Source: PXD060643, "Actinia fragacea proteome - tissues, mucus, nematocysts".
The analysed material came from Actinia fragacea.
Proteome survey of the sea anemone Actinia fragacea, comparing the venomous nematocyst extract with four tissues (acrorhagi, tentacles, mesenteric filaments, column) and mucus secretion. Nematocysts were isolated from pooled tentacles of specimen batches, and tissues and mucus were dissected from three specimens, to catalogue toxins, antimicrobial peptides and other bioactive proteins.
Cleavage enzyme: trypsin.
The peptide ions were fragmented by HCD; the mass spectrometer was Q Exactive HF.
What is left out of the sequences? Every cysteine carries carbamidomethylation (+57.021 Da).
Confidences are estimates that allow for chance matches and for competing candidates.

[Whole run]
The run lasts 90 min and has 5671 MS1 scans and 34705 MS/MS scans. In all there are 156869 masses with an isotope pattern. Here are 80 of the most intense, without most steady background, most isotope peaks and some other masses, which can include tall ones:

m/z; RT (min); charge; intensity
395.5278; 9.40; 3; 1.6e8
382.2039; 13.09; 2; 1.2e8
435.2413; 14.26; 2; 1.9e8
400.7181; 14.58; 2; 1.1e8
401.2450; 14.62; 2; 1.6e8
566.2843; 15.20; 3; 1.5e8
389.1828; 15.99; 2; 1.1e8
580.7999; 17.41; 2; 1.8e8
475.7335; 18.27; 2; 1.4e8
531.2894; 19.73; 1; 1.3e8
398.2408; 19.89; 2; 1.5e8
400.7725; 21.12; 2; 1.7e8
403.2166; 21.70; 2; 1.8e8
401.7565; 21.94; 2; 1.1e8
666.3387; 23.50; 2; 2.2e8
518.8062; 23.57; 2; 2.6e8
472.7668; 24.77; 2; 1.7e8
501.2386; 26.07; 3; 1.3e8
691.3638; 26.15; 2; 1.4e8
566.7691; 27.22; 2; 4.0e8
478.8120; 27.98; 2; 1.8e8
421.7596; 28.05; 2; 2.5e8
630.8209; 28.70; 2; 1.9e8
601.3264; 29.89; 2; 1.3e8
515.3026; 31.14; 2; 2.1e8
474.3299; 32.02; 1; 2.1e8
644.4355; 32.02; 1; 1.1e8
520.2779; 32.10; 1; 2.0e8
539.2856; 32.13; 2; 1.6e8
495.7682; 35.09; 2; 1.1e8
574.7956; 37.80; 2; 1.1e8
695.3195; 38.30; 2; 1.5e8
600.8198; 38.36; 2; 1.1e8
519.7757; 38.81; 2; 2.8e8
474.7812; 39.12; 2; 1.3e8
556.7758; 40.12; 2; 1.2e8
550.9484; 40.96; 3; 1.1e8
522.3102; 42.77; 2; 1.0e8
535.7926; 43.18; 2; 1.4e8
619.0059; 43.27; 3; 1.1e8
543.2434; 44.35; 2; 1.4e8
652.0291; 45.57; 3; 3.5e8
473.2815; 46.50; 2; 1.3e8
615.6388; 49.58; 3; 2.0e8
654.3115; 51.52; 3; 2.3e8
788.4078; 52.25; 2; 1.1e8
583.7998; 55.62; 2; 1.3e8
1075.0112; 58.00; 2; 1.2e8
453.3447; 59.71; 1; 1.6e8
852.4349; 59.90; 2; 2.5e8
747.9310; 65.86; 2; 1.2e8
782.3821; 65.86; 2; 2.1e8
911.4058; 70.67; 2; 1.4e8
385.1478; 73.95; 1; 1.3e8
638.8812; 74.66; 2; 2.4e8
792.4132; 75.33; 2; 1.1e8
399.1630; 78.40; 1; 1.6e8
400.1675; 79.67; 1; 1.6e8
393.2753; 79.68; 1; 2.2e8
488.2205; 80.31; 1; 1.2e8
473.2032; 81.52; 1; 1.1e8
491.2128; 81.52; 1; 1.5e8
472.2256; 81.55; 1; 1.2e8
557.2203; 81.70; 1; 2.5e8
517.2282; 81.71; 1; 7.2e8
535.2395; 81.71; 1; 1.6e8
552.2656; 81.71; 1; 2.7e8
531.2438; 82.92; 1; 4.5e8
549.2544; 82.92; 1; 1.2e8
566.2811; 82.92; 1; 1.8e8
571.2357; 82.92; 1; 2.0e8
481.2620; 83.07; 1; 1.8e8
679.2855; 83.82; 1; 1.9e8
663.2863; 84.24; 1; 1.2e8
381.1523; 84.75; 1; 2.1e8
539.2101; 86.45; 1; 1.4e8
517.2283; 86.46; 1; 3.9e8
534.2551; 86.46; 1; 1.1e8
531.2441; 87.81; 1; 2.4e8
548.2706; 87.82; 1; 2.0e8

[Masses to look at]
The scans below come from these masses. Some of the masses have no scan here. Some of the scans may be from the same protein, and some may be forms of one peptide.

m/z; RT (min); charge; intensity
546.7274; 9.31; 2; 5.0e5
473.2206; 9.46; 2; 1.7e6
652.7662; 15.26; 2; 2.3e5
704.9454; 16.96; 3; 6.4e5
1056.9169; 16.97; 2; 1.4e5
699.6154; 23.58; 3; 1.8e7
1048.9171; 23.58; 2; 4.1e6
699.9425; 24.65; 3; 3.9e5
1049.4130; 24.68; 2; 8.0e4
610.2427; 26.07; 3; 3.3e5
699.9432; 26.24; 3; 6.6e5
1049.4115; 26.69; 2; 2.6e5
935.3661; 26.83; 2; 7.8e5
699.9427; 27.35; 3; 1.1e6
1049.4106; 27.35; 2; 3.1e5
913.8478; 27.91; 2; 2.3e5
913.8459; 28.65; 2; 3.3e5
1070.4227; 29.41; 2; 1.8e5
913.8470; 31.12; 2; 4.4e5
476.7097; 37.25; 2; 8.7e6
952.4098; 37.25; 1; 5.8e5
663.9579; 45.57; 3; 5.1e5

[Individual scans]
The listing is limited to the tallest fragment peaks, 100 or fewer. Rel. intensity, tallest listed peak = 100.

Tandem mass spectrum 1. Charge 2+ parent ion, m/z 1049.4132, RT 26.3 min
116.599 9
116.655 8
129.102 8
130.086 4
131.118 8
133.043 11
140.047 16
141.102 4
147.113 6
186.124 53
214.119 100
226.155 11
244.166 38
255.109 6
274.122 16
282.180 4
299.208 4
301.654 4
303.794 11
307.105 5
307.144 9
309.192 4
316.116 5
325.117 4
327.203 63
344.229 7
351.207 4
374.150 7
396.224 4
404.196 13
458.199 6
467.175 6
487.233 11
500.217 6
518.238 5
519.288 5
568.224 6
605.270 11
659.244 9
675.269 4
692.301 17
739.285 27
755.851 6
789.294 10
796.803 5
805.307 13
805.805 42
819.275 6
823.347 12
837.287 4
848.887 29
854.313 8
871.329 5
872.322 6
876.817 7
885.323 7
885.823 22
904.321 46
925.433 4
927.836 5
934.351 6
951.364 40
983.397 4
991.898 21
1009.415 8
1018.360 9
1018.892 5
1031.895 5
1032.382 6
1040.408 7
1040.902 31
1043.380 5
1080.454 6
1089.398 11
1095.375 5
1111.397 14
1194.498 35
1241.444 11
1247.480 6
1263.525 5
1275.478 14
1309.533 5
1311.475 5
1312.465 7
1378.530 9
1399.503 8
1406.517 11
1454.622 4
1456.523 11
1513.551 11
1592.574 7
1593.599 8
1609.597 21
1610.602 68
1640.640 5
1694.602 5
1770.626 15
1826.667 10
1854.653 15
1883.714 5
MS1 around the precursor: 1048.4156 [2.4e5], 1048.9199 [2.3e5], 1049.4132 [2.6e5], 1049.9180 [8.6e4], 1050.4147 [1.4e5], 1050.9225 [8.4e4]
Candidates, best first:
  DRGECGNN(deam)NAWMSSNCPK | 99%
Source protein: Metalloendopeptidase (LOC116290089, A0A6P8HBG8, Actinia tenebrosa)
Annotation:
129.10: y1-H2O
130.09: y1-NH3
133.04: imm(C(cam))
147.11: y1
226.16: y2-H2O
244.17: y2
255.11: b2-NH3
404.20: y3
458.20: b4
518.24: y4
605.27: y5
675.27: y6-NH3
692.30: y6
789.29: b7
823.35: y7
876.82: y15-NH3^2
885.32: y15^2
904.32: b8
927.84: b16^2
983.40: y17-NH3^2
991.90: y17^2
1009.42: y8
1018.36: b9
1040.41: parent-H2O^2
1040.90: parent-NH3^2
1080.45: y9
1089.40: b10
1194.50: y10
1247.48: a11
1275.48: b11
1309.53: y11
1378.53: a12
1406.52: b12
1640.64: y14
1694.60: b15
1826.67: y16
1854.65: b16

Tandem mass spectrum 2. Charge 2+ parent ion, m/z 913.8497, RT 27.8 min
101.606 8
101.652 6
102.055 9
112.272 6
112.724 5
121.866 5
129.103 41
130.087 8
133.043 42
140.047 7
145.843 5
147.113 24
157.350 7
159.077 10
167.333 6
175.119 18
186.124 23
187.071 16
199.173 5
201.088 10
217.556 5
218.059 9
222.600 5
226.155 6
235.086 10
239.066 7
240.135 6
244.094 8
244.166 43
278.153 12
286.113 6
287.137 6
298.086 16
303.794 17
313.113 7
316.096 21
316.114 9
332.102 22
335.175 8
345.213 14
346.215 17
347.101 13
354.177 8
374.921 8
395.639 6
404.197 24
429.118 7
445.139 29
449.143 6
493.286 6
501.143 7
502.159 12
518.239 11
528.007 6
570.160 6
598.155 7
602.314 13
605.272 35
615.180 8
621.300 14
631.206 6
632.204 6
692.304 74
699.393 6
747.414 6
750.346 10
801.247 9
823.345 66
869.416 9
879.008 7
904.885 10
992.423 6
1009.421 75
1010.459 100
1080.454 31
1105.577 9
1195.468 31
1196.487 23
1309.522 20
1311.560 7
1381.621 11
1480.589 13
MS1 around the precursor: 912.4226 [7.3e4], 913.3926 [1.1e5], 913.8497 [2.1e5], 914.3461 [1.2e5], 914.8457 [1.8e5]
Against scan 1, the neutral mass is about 271.13 Da lighter. Recurring here: scan 1's y3, y4, y5, y6, y7, y8, y9 and y11. Moved by the same mass: that scan's b4 to 187.07 (b2 here).
Candidates, best first:
  GECGNNN(deam)AWMSSNCPK | 95%
Source protein: Metalloendopeptidase (LOC116290089, A0A6P8HBG8, Actinia tenebrosa)
Annotation:
102.06: imm(E)
129.10: y1-H2O
130.09: y1-NH3
133.04: imm(C(cam))
147.11: y1
159.08: a2
187.07: b2
218.06: int(CG)
226.16: y2-H2O
244.17: y2
286.11: int(GNN)
332.10: int(CGN)
347.10: b3
404.20: y3
449.14: int(SSNC)
501.14: b5-NH3
518.24: y4
605.27: y5
615.18: b6-NH3
632.20: b6
692.30: y6
801.25: b8-NH3
823.35: y7
1009.42: y8
1080.45: y9
1195.47: y10
1309.52: y11
1480.59: y13

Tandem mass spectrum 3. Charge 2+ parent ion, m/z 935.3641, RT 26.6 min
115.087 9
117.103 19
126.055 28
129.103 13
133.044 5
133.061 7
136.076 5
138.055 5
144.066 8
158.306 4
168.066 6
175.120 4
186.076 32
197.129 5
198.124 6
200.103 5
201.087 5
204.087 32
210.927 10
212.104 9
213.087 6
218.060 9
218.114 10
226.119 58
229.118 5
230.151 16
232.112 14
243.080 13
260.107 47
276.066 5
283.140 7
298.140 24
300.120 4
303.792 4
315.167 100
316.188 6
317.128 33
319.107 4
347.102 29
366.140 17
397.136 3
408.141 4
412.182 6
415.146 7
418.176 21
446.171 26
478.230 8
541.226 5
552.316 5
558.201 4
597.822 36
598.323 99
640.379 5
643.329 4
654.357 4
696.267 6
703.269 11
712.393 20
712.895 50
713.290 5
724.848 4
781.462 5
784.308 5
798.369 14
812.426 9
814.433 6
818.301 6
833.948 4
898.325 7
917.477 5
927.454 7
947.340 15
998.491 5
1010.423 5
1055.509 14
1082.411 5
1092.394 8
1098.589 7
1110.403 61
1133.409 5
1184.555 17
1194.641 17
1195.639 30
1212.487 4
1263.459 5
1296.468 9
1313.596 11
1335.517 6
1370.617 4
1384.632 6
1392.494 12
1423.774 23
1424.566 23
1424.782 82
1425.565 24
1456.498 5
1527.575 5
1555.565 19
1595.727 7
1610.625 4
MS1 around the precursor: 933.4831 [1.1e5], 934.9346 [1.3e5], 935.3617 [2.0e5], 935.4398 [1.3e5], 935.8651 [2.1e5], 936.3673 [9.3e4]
Candidates, best first:
  VCGEPDSDCKDEYPQA | 99%
Source protein: Metalloendopeptidase (LOC116290089, A0A6P8HBG8, Actinia tenebrosa)
Annotation:
133.04: imm(C(cam))
136.08: imm(Y)
200.10: y2-H2O
201.09: y2-NH3
218.11: y2
232.11: a2
260.11: b2
298.14: y3-NH3
300.12: int(PDS)
315.17: y3
317.13: b3
347.10: int(CGE)
408.14: int(DEY)
415.15: int(PDSD)
418.18: a4
446.17: b4
478.23: y4
703.27: int(PDSDCK)
818.30: b14-NH3^2
1010.42: y8
1212.49: y10
1263.46: b11
1392.49: b12
1424.57: y12
1425.57: y12 M+1
1527.58: a13
1555.57: b13
1610.63: y14

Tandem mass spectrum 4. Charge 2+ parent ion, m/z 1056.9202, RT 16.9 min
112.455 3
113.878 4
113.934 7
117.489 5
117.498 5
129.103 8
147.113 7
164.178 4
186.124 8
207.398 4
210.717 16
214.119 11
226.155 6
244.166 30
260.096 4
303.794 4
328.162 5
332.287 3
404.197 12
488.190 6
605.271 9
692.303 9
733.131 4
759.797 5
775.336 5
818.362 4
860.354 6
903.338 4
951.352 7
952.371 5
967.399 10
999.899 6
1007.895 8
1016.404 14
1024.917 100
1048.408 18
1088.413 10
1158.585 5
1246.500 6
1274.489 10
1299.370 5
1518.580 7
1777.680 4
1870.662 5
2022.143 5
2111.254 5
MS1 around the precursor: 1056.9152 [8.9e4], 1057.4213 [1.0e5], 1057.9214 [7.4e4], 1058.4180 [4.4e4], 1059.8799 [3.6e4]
Against scan 1, the neutral mass is about 15.01 Da heavier. Shared peaks include scan 1's y1, y2, y3, y5 and y6.
Candidates, best first:
  DRGECGNNNAWM(ox)SSNCPK | 90%
Source protein: Metalloendopeptidase (LOC116290089, A0A6P8HBG8, Actinia tenebrosa)
Annotation:
129.10: y1-H2O
147.11: y1
226.16: y2-H2O
244.17: y2
404.20: y3
605.27: y5
692.30: y6
775.34: y7-CH4SO
903.34: b8
1024.92: parent-CH4SO^2
1048.41: parent-NH3^2
1088.41: b10
1246.50: a11
1274.49: b11

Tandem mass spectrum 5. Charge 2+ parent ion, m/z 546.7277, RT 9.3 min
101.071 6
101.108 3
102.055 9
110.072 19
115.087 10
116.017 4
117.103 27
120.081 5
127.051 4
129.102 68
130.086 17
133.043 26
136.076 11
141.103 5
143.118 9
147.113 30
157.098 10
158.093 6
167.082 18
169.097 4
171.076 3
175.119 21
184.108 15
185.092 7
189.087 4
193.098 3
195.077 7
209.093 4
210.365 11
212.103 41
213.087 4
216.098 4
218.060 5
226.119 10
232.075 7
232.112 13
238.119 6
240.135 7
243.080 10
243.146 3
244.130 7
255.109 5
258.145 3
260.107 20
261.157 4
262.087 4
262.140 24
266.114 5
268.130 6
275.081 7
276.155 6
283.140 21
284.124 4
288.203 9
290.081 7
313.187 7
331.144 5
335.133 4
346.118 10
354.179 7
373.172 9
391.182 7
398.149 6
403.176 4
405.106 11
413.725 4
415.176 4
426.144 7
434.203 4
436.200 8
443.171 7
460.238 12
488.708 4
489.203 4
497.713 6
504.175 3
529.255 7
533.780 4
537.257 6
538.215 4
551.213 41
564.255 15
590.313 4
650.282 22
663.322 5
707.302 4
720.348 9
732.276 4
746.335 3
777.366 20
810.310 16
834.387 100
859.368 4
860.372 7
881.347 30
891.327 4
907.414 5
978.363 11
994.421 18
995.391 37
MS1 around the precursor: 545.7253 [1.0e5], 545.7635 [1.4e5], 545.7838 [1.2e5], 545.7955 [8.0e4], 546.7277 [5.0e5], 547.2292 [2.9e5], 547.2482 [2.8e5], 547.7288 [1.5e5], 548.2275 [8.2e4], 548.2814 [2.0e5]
Candidates, best first:
  PNACVCEDK | 99%
Source protein: Metalloendopeptidase (LOC116290089, A0A6P8HBG8, Actinia tenebrosa)
Annotation:
101.11: imm(K)
102.06: imm(E)
129.10: y1-H2O
130.09: y1-NH3
133.04: imm(C(cam))
147.11: y1
184.11: a2
195.08: b2-NH3
212.10: b2
244.13: y2-H2O
262.14: y2
266.11: b3-NH3
283.14: b3
331.14: int(ACV)
346.12: int(NAC)
373.17: y3-H2O
391.18: y3
405.11: int(CED)
415.18: a4
426.14: b4-NH3
443.17: b4
504.18: int(VCED)
538.22: parent-NH3^2
551.21: y4
650.28: y5
810.31: y6
881.35: y7
978.36: y8-NH3
995.39: y8

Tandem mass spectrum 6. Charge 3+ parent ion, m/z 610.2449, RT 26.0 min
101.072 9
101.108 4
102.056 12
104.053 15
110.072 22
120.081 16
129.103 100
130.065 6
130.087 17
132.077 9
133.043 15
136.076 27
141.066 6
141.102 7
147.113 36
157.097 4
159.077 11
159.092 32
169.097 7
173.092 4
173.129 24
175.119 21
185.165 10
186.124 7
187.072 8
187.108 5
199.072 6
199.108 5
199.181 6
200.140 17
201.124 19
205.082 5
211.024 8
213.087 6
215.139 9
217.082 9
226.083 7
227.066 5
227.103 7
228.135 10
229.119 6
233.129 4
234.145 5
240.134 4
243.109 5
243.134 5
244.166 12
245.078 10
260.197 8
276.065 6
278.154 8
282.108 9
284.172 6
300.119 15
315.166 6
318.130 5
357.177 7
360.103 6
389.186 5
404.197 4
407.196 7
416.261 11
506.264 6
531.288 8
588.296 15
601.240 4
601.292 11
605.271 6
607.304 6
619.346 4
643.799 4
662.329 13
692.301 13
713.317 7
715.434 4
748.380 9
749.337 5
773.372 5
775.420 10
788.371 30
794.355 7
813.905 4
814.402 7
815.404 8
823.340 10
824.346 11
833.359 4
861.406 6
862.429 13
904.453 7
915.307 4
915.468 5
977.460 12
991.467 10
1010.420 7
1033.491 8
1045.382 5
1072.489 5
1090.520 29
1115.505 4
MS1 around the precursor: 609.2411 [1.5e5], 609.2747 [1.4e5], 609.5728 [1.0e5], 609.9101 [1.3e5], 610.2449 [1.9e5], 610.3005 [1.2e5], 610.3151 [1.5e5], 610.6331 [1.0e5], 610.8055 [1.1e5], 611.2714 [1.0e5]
Candidates, best first:
  GECGNNNAWMSSNCPK picked at isotope +3 | 90%
Source protein: Metalloendopeptidase (LOC116290089, A0A6P8HBG8, Actinia tenebrosa)
Annotation:
101.11: imm(K)
102.06: imm(E)
104.05: imm(M)
129.10: y1-H2O
130.09: y1-NH3
133.04: imm(C(cam))
147.11: y1
159.08: a2
159.09: imm(W)
187.07: b2
244.17: y2
404.20: y3
605.27: y5
692.30: y6
823.34: y7
824.35: y7 M+1

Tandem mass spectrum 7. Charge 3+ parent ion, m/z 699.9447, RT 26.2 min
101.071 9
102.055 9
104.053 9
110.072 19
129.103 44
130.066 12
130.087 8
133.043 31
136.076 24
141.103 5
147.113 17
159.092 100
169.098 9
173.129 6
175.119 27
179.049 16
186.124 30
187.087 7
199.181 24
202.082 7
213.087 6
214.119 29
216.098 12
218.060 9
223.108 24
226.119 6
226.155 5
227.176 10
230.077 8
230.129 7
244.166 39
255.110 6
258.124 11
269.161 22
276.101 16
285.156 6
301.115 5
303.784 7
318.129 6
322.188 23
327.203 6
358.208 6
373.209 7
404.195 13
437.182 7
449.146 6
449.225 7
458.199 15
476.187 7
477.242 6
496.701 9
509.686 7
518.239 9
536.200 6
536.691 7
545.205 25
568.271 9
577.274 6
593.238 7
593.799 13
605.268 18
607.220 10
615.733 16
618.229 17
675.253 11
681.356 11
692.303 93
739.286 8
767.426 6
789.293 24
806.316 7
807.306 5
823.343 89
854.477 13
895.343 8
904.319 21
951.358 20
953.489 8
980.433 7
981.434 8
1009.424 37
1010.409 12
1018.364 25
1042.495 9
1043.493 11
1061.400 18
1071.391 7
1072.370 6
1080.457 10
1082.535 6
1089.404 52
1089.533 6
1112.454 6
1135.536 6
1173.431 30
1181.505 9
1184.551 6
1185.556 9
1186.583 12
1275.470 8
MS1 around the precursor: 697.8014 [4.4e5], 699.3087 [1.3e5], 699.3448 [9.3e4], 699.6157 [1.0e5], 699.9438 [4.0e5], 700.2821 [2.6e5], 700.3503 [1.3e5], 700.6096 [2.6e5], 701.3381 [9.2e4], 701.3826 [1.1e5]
Same neutral mass as scan 1, in a different charge state and at about the same time. Shared peaks include scan 1's y2, y3, y4, y5, y6, y7, y8 and y9.
Candidates, best first:
  DRGECGNN(deam)NAWMSSNCPK | 95%
Source protein: Metalloendopeptidase (LOC116290089, A0A6P8HBG8, Actinia tenebrosa)
Annotation:
102.06: imm(E)
104.05: imm(M)
129.10: y1-H2O
130.09: y1-NH3
133.04: imm(C(cam))
147.11: y1
159.09: imm(W)
202.08: int(SN)
218.06: int(CG)
226.16: y2-H2O
230.08: int(NN(deam))
230.13: int(AW-CO)
244.17: y2
255.11: b2-NH3
258.12: int(AW)
301.12: int(N(deam)NA)
318.13: int(WM)
404.20: y3
449.15: int(SSNC)
458.20: b4
496.70: y8-NH3^2
509.69: b9^2
518.24: y4
536.20: b10-H2O^2
536.69: b10-NH3^2
545.21: b10^2
605.27: y5
618.23: b5
675.25: b6
692.30: y6
789.29: b7
806.32: y7-NH3
823.34: y7
904.32: b8
1009.42: y8
1018.36: b9
1061.40: a10
1071.39: b10-H2O
1072.37: b10-NH3
1080.46: y9
1089.40: b10
1275.47: b11

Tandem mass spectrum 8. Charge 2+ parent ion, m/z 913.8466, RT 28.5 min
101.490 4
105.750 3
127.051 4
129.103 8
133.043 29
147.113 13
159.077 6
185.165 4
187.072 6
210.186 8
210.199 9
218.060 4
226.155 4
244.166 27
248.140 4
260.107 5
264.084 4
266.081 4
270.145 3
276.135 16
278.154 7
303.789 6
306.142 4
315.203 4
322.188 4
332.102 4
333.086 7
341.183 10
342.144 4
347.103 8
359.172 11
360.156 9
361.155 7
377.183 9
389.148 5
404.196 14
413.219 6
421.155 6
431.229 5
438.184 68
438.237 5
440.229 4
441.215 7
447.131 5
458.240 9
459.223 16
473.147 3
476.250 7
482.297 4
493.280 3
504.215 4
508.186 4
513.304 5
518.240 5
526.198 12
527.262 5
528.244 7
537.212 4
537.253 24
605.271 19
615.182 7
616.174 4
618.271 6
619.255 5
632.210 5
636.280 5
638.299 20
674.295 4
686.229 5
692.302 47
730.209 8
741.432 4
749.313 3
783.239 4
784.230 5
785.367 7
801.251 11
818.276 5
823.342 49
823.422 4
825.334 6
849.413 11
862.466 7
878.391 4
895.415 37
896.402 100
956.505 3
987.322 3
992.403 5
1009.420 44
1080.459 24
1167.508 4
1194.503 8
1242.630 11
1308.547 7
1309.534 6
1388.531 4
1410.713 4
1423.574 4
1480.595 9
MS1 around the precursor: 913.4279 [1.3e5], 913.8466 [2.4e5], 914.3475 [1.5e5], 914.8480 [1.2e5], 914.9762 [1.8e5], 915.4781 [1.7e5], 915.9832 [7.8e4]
Same precursor as scan 2. A modification may sit on another residue here, which would move the fragments between the two sites. Recurring here: that scan's y3, y4, y5, y6, y7, y8, y9 and y13.
Candidates, best first:
  GECGN(deam)NNAWMSSNCPK | 65%
  GECGNN(deam)NAWMSSNCPK | 30%
Source protein: Metalloendopeptidase (LOC116290089, A0A6P8HBG8, Actinia tenebrosa)
Annotation (top candidate):
129.10: y1-H2O
133.04: imm(C(cam))
147.11: y1
159.08: a2
187.07: b2
226.16: y2-H2O
244.17: y2
333.09: int(CGN(deam))
347.10: b3
404.20: y3
447.13: int(CGN(deam)N)
518.24: y4
605.27: y5
615.18: b6-H2O
674.30: y6-H2O
692.30: y6
730.21: b7-NH3
801.25: b8-NH3
818.28: b8
823.34: y7
987.32: b9-NH3
992.40: y8-NH3
1009.42: y8
1080.46: y9
1194.50: y10
1308.55: y11
1423.57: y12
1480.60: y13

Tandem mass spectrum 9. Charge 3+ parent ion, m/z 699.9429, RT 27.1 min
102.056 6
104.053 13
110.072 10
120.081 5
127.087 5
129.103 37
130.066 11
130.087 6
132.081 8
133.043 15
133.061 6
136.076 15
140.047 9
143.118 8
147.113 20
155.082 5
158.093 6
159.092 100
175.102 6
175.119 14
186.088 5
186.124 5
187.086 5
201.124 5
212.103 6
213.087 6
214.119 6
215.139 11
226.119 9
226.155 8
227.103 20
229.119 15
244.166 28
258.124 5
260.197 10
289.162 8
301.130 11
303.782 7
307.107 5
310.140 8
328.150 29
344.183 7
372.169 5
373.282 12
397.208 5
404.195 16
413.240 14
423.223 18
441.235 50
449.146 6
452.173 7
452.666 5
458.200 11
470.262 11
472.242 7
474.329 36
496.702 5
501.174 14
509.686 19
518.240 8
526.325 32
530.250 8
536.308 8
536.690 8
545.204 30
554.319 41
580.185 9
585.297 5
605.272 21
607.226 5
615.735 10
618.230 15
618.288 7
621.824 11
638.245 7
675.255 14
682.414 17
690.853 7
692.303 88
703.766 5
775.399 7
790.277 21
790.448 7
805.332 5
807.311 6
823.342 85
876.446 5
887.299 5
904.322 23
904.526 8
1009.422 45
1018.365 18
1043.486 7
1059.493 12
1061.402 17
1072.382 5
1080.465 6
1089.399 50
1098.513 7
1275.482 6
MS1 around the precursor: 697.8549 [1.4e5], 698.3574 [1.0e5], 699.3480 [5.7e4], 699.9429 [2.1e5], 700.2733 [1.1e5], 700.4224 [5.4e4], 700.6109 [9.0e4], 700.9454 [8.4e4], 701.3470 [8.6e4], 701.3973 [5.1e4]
Same neutral mass as scan 1, in a different charge state. A modification may sit on another residue here, which would move the fragments between the two sites. The peaks in common include that scan's y2, y3, y4, y5, y6, y7, y8 and y9.
Candidates, best first:
  DRGECGN(deam)NNAWMSSNCPK | 95%
Source protein: Metalloendopeptidase (LOC116290089, A0A6P8HBG8, Actinia tenebrosa)
Annotation:
102.06: imm(E)
104.05: imm(M)
129.10: y1-H2O
130.09: y1-NH3
133.04: imm(C(cam))
147.11: y1
158.09: int(NA-CO)
159.09: imm(W)
186.09: int(NA)
226.16: y2-H2O
244.17: y2
258.12: int(AW)
372.17: int(NAW)
404.20: y3
449.15: int(SSNC)
452.67: b8^2
458.20: b4
496.70: y8-NH3^2
501.17: b9-NH3^2
509.69: b9^2
518.24: y4
536.69: b10-NH3^2
545.20: b10^2
605.27: y5
618.23: b5
638.25: b11^2
675.26: b6
692.30: y6
703.77: b12^2
790.28: b7
805.33: y7-H2O
823.34: y7
887.30: b8-NH3
904.32: b8
1009.42: y8
1018.37: b9
1061.40: a10
1072.38: b10-NH3
1080.47: y9
1089.40: b10
1275.48: b11

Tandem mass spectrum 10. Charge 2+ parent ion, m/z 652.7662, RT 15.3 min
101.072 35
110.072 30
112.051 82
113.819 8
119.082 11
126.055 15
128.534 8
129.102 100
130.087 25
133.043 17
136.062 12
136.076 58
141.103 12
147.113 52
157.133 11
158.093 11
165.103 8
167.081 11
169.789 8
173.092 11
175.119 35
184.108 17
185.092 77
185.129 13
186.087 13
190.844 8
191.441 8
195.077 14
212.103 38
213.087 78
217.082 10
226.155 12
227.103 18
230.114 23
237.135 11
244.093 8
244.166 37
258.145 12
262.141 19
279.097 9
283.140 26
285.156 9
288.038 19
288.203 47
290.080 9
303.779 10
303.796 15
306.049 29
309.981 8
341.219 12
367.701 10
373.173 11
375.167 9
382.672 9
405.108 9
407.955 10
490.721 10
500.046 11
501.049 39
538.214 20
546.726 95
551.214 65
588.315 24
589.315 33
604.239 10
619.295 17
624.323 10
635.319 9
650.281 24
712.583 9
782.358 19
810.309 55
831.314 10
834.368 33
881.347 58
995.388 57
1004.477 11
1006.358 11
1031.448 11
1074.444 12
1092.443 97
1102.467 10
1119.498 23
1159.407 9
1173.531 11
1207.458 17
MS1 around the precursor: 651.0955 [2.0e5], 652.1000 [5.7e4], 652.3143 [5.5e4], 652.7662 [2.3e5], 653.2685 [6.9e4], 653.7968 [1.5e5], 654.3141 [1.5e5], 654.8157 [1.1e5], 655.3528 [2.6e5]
Against scan 5, the neutral mass is about 212.08 Da heavier. Shared peaks include that scan's y1, y2, y4, y5, y6, y7 and y8.
Candidates, best first:
  PDPNACVCEDK | 99%
Source protein: Metalloendopeptidase (LOC116290089, A0A6P8HBG8, Actinia tenebrosa)
Annotation:
129.10: y1-H2O
130.09: y1-NH3
133.04: imm(C(cam))
147.11: y1
185.09: a2
195.08: b2-H2O
213.09: b2
262.14: y2
283.14: int(PNA)
373.17: y3-H2O
405.11: int(CED)
538.21: y9-NH3^2
546.73: y9^2
551.21: y4
604.24: y10^2
650.28: y5
810.31: y6
881.35: y7
995.39: y8
1074.44: y9-H2O
1092.44: y9
1207.46: y10

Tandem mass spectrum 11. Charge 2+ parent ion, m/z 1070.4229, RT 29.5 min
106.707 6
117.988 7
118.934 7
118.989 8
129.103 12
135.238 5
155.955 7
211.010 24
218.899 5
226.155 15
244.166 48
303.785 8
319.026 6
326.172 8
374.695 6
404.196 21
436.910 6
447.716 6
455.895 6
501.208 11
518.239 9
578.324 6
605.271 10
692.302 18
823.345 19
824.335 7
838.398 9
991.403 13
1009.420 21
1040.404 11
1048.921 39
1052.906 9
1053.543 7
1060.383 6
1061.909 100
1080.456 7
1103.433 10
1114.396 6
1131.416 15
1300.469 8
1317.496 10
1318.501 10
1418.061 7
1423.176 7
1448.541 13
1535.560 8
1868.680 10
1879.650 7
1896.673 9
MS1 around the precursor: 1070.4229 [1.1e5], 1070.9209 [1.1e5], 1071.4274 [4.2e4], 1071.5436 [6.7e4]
Compared with scan 4, the neutral mass is about 27.01 Da heavier. Shared peaks include that scan's y2, y3, y5 and y6.
Candidates, best first:
  (carb)-DRGECGNNNAWMSSNCPK | 80%
Source protein: Metalloendopeptidase (LOC116290089, A0A6P8HBG8, Actinia tenebrosa), if the peptide is right
Annotation:
129.10: y1-H2O
226.16: y2-H2O
244.17: y2
404.20: y3
501.21: b4
518.24: y4
605.27: y5
692.30: y6
823.35: y7
991.40: y17^2
1009.42: y8
1060.38: b9
1061.91: parent-NH3^2
1080.46: y9
1103.43: a10
1114.40: b10-NH3
1131.42: b10
1300.47: b11-NH3
1317.50: b11
1318.50: b11 M+1
1448.54: b12
1535.56: b13
1868.68: a16
1879.65: b16-NH3
1896.67: b16

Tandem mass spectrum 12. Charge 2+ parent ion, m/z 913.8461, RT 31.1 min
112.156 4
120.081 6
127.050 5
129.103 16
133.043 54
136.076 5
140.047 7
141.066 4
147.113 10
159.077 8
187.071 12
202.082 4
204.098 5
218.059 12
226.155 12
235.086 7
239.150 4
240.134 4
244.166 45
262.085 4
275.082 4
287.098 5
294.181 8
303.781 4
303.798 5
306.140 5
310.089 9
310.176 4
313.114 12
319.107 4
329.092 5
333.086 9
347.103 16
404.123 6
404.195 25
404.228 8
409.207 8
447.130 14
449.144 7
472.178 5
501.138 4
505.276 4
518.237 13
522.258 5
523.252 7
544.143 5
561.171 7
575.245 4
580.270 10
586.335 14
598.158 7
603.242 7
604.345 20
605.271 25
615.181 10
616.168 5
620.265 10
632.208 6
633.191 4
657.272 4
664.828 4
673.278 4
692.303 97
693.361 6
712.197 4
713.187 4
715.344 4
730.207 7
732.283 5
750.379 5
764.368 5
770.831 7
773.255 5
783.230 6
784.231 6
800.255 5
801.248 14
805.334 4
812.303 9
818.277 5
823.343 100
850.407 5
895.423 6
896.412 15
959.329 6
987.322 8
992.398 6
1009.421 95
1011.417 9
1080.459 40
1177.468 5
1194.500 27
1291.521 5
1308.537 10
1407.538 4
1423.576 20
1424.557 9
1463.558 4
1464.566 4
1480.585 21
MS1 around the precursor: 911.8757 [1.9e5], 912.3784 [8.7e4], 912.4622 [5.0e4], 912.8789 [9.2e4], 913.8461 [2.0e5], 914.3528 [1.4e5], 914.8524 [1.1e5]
The same precursor as scan 2, but 3 min later. A modification may sit on another residue here, which would move the fragments between the two sites. Shared peaks include scan 2's y3, y4, y5, y6, y7, y8, y9 and y13.
Candidates, best first:
  GECGN(deam)NNAWMSSNCPK | 95%
Source protein: Metalloendopeptidase (LOC116290089, A0A6P8HBG8, Actinia tenebrosa)
Annotation:
129.10: y1-H2O
133.04: imm(C(cam))
147.11: y1
159.08: a2
187.07: b2
202.08: int(SN)
218.06: int(CG)
226.16: y2-H2O
244.17: y2
275.08: int(NC)
287.10: int(GN(deam)N)
319.11: a3
329.09: b3-H2O
333.09: int(CGN(deam))
347.10: b3
404.12: b4
404.20: y3
447.13: int(CGN(deam)N)
449.14: int(SSNC)
501.14: b5-H2O
518.24: y4
605.27: y5
615.18: b6-H2O
616.17: b6-NH3
633.19: b6
692.30: y6
730.21: b7-NH3
732.28: y13-NH3^2
800.26: b8-H2O
801.25: b8-NH3
805.33: y7-H2O
812.30: y14-NH3^2
818.28: b8
823.34: y7
987.32: b9-NH3
992.40: y8-NH3
1009.42: y8
1080.46: y9
1177.47: y10-NH3
1194.50: y10
1291.52: y11-NH3
1308.54: y11
1423.58: y12
1463.56: y13-NH3
1464.57: y13-NH3 M+1
1480.59: y13

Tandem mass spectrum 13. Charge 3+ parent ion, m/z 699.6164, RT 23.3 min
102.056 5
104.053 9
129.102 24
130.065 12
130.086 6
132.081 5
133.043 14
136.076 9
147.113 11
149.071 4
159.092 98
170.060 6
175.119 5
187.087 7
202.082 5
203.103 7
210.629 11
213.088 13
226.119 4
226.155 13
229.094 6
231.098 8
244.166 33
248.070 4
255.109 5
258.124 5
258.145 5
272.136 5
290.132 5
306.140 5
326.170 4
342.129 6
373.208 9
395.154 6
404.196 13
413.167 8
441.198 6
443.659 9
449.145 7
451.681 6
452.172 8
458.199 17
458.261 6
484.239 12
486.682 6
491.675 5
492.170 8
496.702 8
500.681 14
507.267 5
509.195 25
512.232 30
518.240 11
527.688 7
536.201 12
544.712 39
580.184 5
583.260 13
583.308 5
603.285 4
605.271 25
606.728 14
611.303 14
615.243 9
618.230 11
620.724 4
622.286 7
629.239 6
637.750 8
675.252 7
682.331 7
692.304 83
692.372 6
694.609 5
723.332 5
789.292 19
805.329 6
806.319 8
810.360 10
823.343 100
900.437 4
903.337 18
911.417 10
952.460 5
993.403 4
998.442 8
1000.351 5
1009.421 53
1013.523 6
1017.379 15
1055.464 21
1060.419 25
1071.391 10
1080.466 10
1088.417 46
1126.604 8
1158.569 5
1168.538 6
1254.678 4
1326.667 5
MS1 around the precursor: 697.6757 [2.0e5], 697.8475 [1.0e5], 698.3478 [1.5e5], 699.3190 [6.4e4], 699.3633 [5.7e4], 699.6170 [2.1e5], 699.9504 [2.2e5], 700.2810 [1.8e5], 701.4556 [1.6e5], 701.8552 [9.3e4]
Compared with scan 9, the neutral mass is about 0.98 Da lighter. Shared peaks include that scan's y2, y3, y4, y5, y6, y7, y8 and y9. Moved by the same mass, divided by the ion's charge: scan 9's b7 to 789.29, b8 to 903.34, b8^2 to 452.17, b9 to 1017.38, b9^2 to 509.20.
Candidates, best first:
  DRGECGNNNAWMSSNCPK | 99%
Source protein: Metalloendopeptidase (LOC116290089, A0A6P8HBG8, Actinia tenebrosa)
Annotation:
102.06: imm(E)
104.05: imm(M)
129.10: y1-H2O
130.09: y1-NH3
133.04: imm(C(cam))
147.11: y1
159.09: imm(W)
202.08: int(SN)
226.16: y2-H2O
229.09: int(NN)
244.17: y2
255.11: b2-NH3
258.12: int(AW)
272.14: b2
395.15: b7^2
404.20: y3
443.66: b8-NH3^2
449.15: int(SSNC)
452.17: b8^2
458.20: b4
496.70: y8-NH3^2
500.68: b9-NH3^2
509.20: b9^2
518.24: y4
536.20: b10-NH3^2
544.71: b10^2
605.27: y5
618.23: b5
629.24: b11-NH3^2
637.75: b11^2
675.25: b6
692.30: y6
789.29: b7
805.33: y7-H2O
806.32: y7-NH3
823.34: y7
903.34: b8
1000.35: b9-NH3
1009.42: y8
1017.38: b9
1060.42: a10
1071.39: b10-NH3
1080.47: y9
1088.42: b10

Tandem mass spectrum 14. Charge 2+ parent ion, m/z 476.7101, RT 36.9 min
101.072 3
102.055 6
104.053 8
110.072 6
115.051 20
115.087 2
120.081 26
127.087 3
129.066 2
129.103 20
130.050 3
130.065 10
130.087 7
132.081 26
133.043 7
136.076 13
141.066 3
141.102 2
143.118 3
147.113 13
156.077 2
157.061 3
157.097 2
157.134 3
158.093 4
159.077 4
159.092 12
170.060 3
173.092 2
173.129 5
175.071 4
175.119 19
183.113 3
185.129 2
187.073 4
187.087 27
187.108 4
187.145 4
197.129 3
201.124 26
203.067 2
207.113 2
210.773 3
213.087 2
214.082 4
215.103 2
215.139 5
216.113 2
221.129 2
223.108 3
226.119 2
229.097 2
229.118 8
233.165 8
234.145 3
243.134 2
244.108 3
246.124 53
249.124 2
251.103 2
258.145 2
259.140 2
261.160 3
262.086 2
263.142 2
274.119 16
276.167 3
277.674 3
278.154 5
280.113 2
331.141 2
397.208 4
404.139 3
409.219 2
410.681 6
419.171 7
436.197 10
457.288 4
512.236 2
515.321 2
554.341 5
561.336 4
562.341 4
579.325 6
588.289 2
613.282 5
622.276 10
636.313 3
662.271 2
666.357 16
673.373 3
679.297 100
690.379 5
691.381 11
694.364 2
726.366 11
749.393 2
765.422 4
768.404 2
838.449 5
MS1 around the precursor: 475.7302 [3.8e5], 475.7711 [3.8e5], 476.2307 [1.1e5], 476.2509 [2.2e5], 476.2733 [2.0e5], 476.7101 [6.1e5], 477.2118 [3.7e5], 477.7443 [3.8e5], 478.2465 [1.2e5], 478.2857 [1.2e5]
Candidates, best first:
  SWGWCTR | 98%
Source protein: Metalloendopeptidase (LOC116290089, A0A6P8HBG8, Actinia tenebrosa)
Annotation:
133.04: imm(C(cam))
158.09: y1-NH3
159.09: imm(W)
175.12: y1
246.12: a2
259.14: y2-NH3
274.12: b2
276.17: y2
331.14: b3
404.14: int(GWC)
419.17: y3-NH3
436.20: y3
622.28: y4
662.27: y5-NH3
679.30: y5

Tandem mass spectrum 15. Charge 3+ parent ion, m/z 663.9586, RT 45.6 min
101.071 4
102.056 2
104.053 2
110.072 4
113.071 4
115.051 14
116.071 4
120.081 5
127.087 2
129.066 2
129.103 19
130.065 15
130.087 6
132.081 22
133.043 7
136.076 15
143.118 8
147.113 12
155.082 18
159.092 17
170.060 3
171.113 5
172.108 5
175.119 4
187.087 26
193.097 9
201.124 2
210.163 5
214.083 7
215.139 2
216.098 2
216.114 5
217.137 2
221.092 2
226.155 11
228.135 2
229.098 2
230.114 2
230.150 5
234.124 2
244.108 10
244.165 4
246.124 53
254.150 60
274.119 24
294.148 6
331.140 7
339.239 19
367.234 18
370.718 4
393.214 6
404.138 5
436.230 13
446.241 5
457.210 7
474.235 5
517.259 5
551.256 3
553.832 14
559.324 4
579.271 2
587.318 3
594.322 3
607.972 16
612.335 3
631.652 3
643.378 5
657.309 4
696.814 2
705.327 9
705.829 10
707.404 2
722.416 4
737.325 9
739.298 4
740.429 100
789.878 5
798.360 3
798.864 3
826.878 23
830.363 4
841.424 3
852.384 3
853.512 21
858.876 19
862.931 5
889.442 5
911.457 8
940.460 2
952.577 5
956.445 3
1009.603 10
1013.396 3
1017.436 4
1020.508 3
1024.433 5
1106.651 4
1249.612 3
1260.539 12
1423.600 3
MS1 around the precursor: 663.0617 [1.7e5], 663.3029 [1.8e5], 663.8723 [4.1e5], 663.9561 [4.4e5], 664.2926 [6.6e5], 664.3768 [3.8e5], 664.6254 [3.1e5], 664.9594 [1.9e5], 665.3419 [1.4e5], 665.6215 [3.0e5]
Candidates, best first:
  SWGWCTQQDRVD(me)YM(ox)K | 40%
  SWGWCTQQDR(me)VDYM(ox)K | 25%
  SWGWCTQQD(me)RVDYM(ox)K | 5%
Source protein: Metalloendopeptidase (LOC116290089, A0A6P8HBG8, Actinia tenebrosa), if the peptide is right
Annotation (top candidate):
101.07: imm(Q)
104.05: imm(M)
129.10: y1-H2O
130.09: y1-NH3
133.04: imm(C(cam))
136.08: imm(Y)
147.11: y1
159.09: imm(W)
230.15: y2-CH4SO
246.12: a2
274.12: b2
294.15: y2
331.14: b3
393.21: y3-CH4SO
404.14: int(GWC)
457.21: y3
657.31: y10^2
705.33: y11-CH4SO^2
705.83: y11-CH4SO^2 M+1
737.33: y11^2
826.88: y13-CH4SO^2
830.36: y12^2
841.42: y6
858.88: y13^2
956.45: y7
1020.51: y8-CH4SO
1249.61: y10-CH4SO

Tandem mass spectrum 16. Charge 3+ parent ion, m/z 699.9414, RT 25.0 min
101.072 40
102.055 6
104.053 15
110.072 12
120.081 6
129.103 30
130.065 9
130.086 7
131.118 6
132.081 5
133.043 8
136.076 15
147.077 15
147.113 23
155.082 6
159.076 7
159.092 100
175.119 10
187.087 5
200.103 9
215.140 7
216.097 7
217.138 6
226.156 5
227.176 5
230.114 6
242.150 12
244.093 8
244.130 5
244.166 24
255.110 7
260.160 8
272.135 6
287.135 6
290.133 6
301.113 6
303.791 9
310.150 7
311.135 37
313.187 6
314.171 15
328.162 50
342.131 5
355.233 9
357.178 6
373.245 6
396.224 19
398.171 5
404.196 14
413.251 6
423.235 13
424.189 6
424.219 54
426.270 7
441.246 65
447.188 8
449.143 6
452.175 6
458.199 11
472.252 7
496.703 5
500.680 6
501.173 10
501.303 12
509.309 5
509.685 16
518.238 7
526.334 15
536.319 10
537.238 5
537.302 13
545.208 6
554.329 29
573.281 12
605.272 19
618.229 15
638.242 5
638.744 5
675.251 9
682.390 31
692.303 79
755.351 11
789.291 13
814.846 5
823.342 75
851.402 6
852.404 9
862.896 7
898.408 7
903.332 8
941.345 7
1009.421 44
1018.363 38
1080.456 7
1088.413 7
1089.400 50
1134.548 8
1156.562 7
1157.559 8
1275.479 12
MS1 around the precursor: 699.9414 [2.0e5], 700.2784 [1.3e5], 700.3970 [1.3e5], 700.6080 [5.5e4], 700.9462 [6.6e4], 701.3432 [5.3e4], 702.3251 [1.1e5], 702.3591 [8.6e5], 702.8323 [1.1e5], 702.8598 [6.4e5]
Same precursor as scan 9, but 2 min earlier. A modification may sit on another residue here, which would move the fragments between the two sites. Recurring here: that scan's y2, y3, y4, y5, y6, y7, y8 and y9.
Candidates, best first:
  DRGECGNNN(deam)AWMSSNCPK | 95%
Source protein: Metalloendopeptidase (LOC116290089, A0A6P8HBG8, Actinia tenebrosa)
Annotation:
102.06: imm(E)
104.05: imm(M)
129.10: y1-H2O
130.09: y1-NH3
133.04: imm(C(cam))
147.11: y1
159.09: imm(W)
226.16: y2-H2O
244.17: y2
255.11: b2-NH3
272.14: b2
301.11: int(NN(deam)A)
404.20: y3
449.14: int(SSNC)
452.18: b8^2
458.20: b4
496.70: y8-NH3^2
500.68: b9-H2O^2
501.17: b9-NH3^2
509.69: b9^2
518.24: y4
545.21: b10^2
605.27: y5
618.23: b5
638.24: b11^2
638.74: b11^2 M+1
675.25: b6
692.30: y6
789.29: b7
823.34: y7
903.33: b8
1009.42: y8
1018.36: b9
1080.46: y9
1089.40: b10
1275.48: b11

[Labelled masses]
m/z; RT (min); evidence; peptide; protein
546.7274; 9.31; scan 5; PNACVCEDK; Metalloendopeptidase (A0A6P8HBG8)
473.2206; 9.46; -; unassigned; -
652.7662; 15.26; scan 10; PDPNACVCEDK; Metalloendopeptidase (A0A6P8HBG8)
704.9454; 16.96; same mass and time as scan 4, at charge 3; DRGECGNNNAWM(ox)SSNCPK; Metalloendopeptidase (A0A6P8HBG8)
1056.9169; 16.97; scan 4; DRGECGNNNAWM(ox)SSNCPK; Metalloendopeptidase (A0A6P8HBG8)
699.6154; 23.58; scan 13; DRGECGNNNAWMSSNCPK; Metalloendopeptidase (A0A6P8HBG8)
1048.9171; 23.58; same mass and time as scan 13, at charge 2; DRGECGNNNAWMSSNCPK; Metalloendopeptidase (A0A6P8HBG8)
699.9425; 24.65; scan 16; DRGECGNNN(deam)AWMSSNCPK; Metalloendopeptidase (A0A6P8HBG8)
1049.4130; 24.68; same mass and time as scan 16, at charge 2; DRGECGNNN(deam)AWMSSNCPK; Metalloendopeptidase (A0A6P8HBG8)
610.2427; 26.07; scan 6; GECGNNNAWMSSNCPK picked at isotope +3; Metalloendopeptidase (A0A6P8HBG8)
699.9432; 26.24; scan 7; DRGECGNN(deam)NAWMSSNCPK; Metalloendopeptidase (A0A6P8HBG8)
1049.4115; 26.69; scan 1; DRGECGNN(deam)NAWMSSNCPK; Metalloendopeptidase (A0A6P8HBG8)
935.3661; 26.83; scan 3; VCGEPDSDCKDEYPQA; Metalloendopeptidase (A0A6P8HBG8)
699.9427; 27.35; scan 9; DRGECGN(deam)NNAWMSSNCPK; Metalloendopeptidase (A0A6P8HBG8)
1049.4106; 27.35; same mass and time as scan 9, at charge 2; DRGECGN(deam)NNAWMSSNCPK; Metalloendopeptidase (A0A6P8HBG8)
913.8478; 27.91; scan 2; GECGNNN(deam)AWMSSNCPK; Metalloendopeptidase (A0A6P8HBG8)
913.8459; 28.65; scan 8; GECGN(deam)NNAWMSSNCPK (site uncertain); Metalloendopeptidase (A0A6P8HBG8)
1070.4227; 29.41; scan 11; (carb)-DRGECGNNNAWMSSNCPK (uncertain); Metalloendopeptidase (A0A6P8HBG8), if the peptide is right
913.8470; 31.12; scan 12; GECGN(deam)NNAWMSSNCPK; Metalloendopeptidase (A0A6P8HBG8)
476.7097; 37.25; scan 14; SWGWCTR; Metalloendopeptidase (A0A6P8HBG8)
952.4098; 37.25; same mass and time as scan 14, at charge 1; SWGWCTR; Metalloendopeptidase (A0A6P8HBG8)
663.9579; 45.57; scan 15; SWGWCTQQDRVD(me)YM(ox)K (only a guess); Metalloendopeptidase (A0A6P8HBG8), if the peptide is right

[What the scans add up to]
- Scans 1, 2, 3, 4, 5, 6, 7, 8, 9, 10, 12, 13, 14 and 16: 6 peptides of Metalloendopeptidase (LOC116290089, A0A6P8HBG8, Actinia tenebrosa). These scans cover residues 303-313, 322-339, 343-358 and 472-478 of its 602 residues. Scans 11 and 15 may belong here too.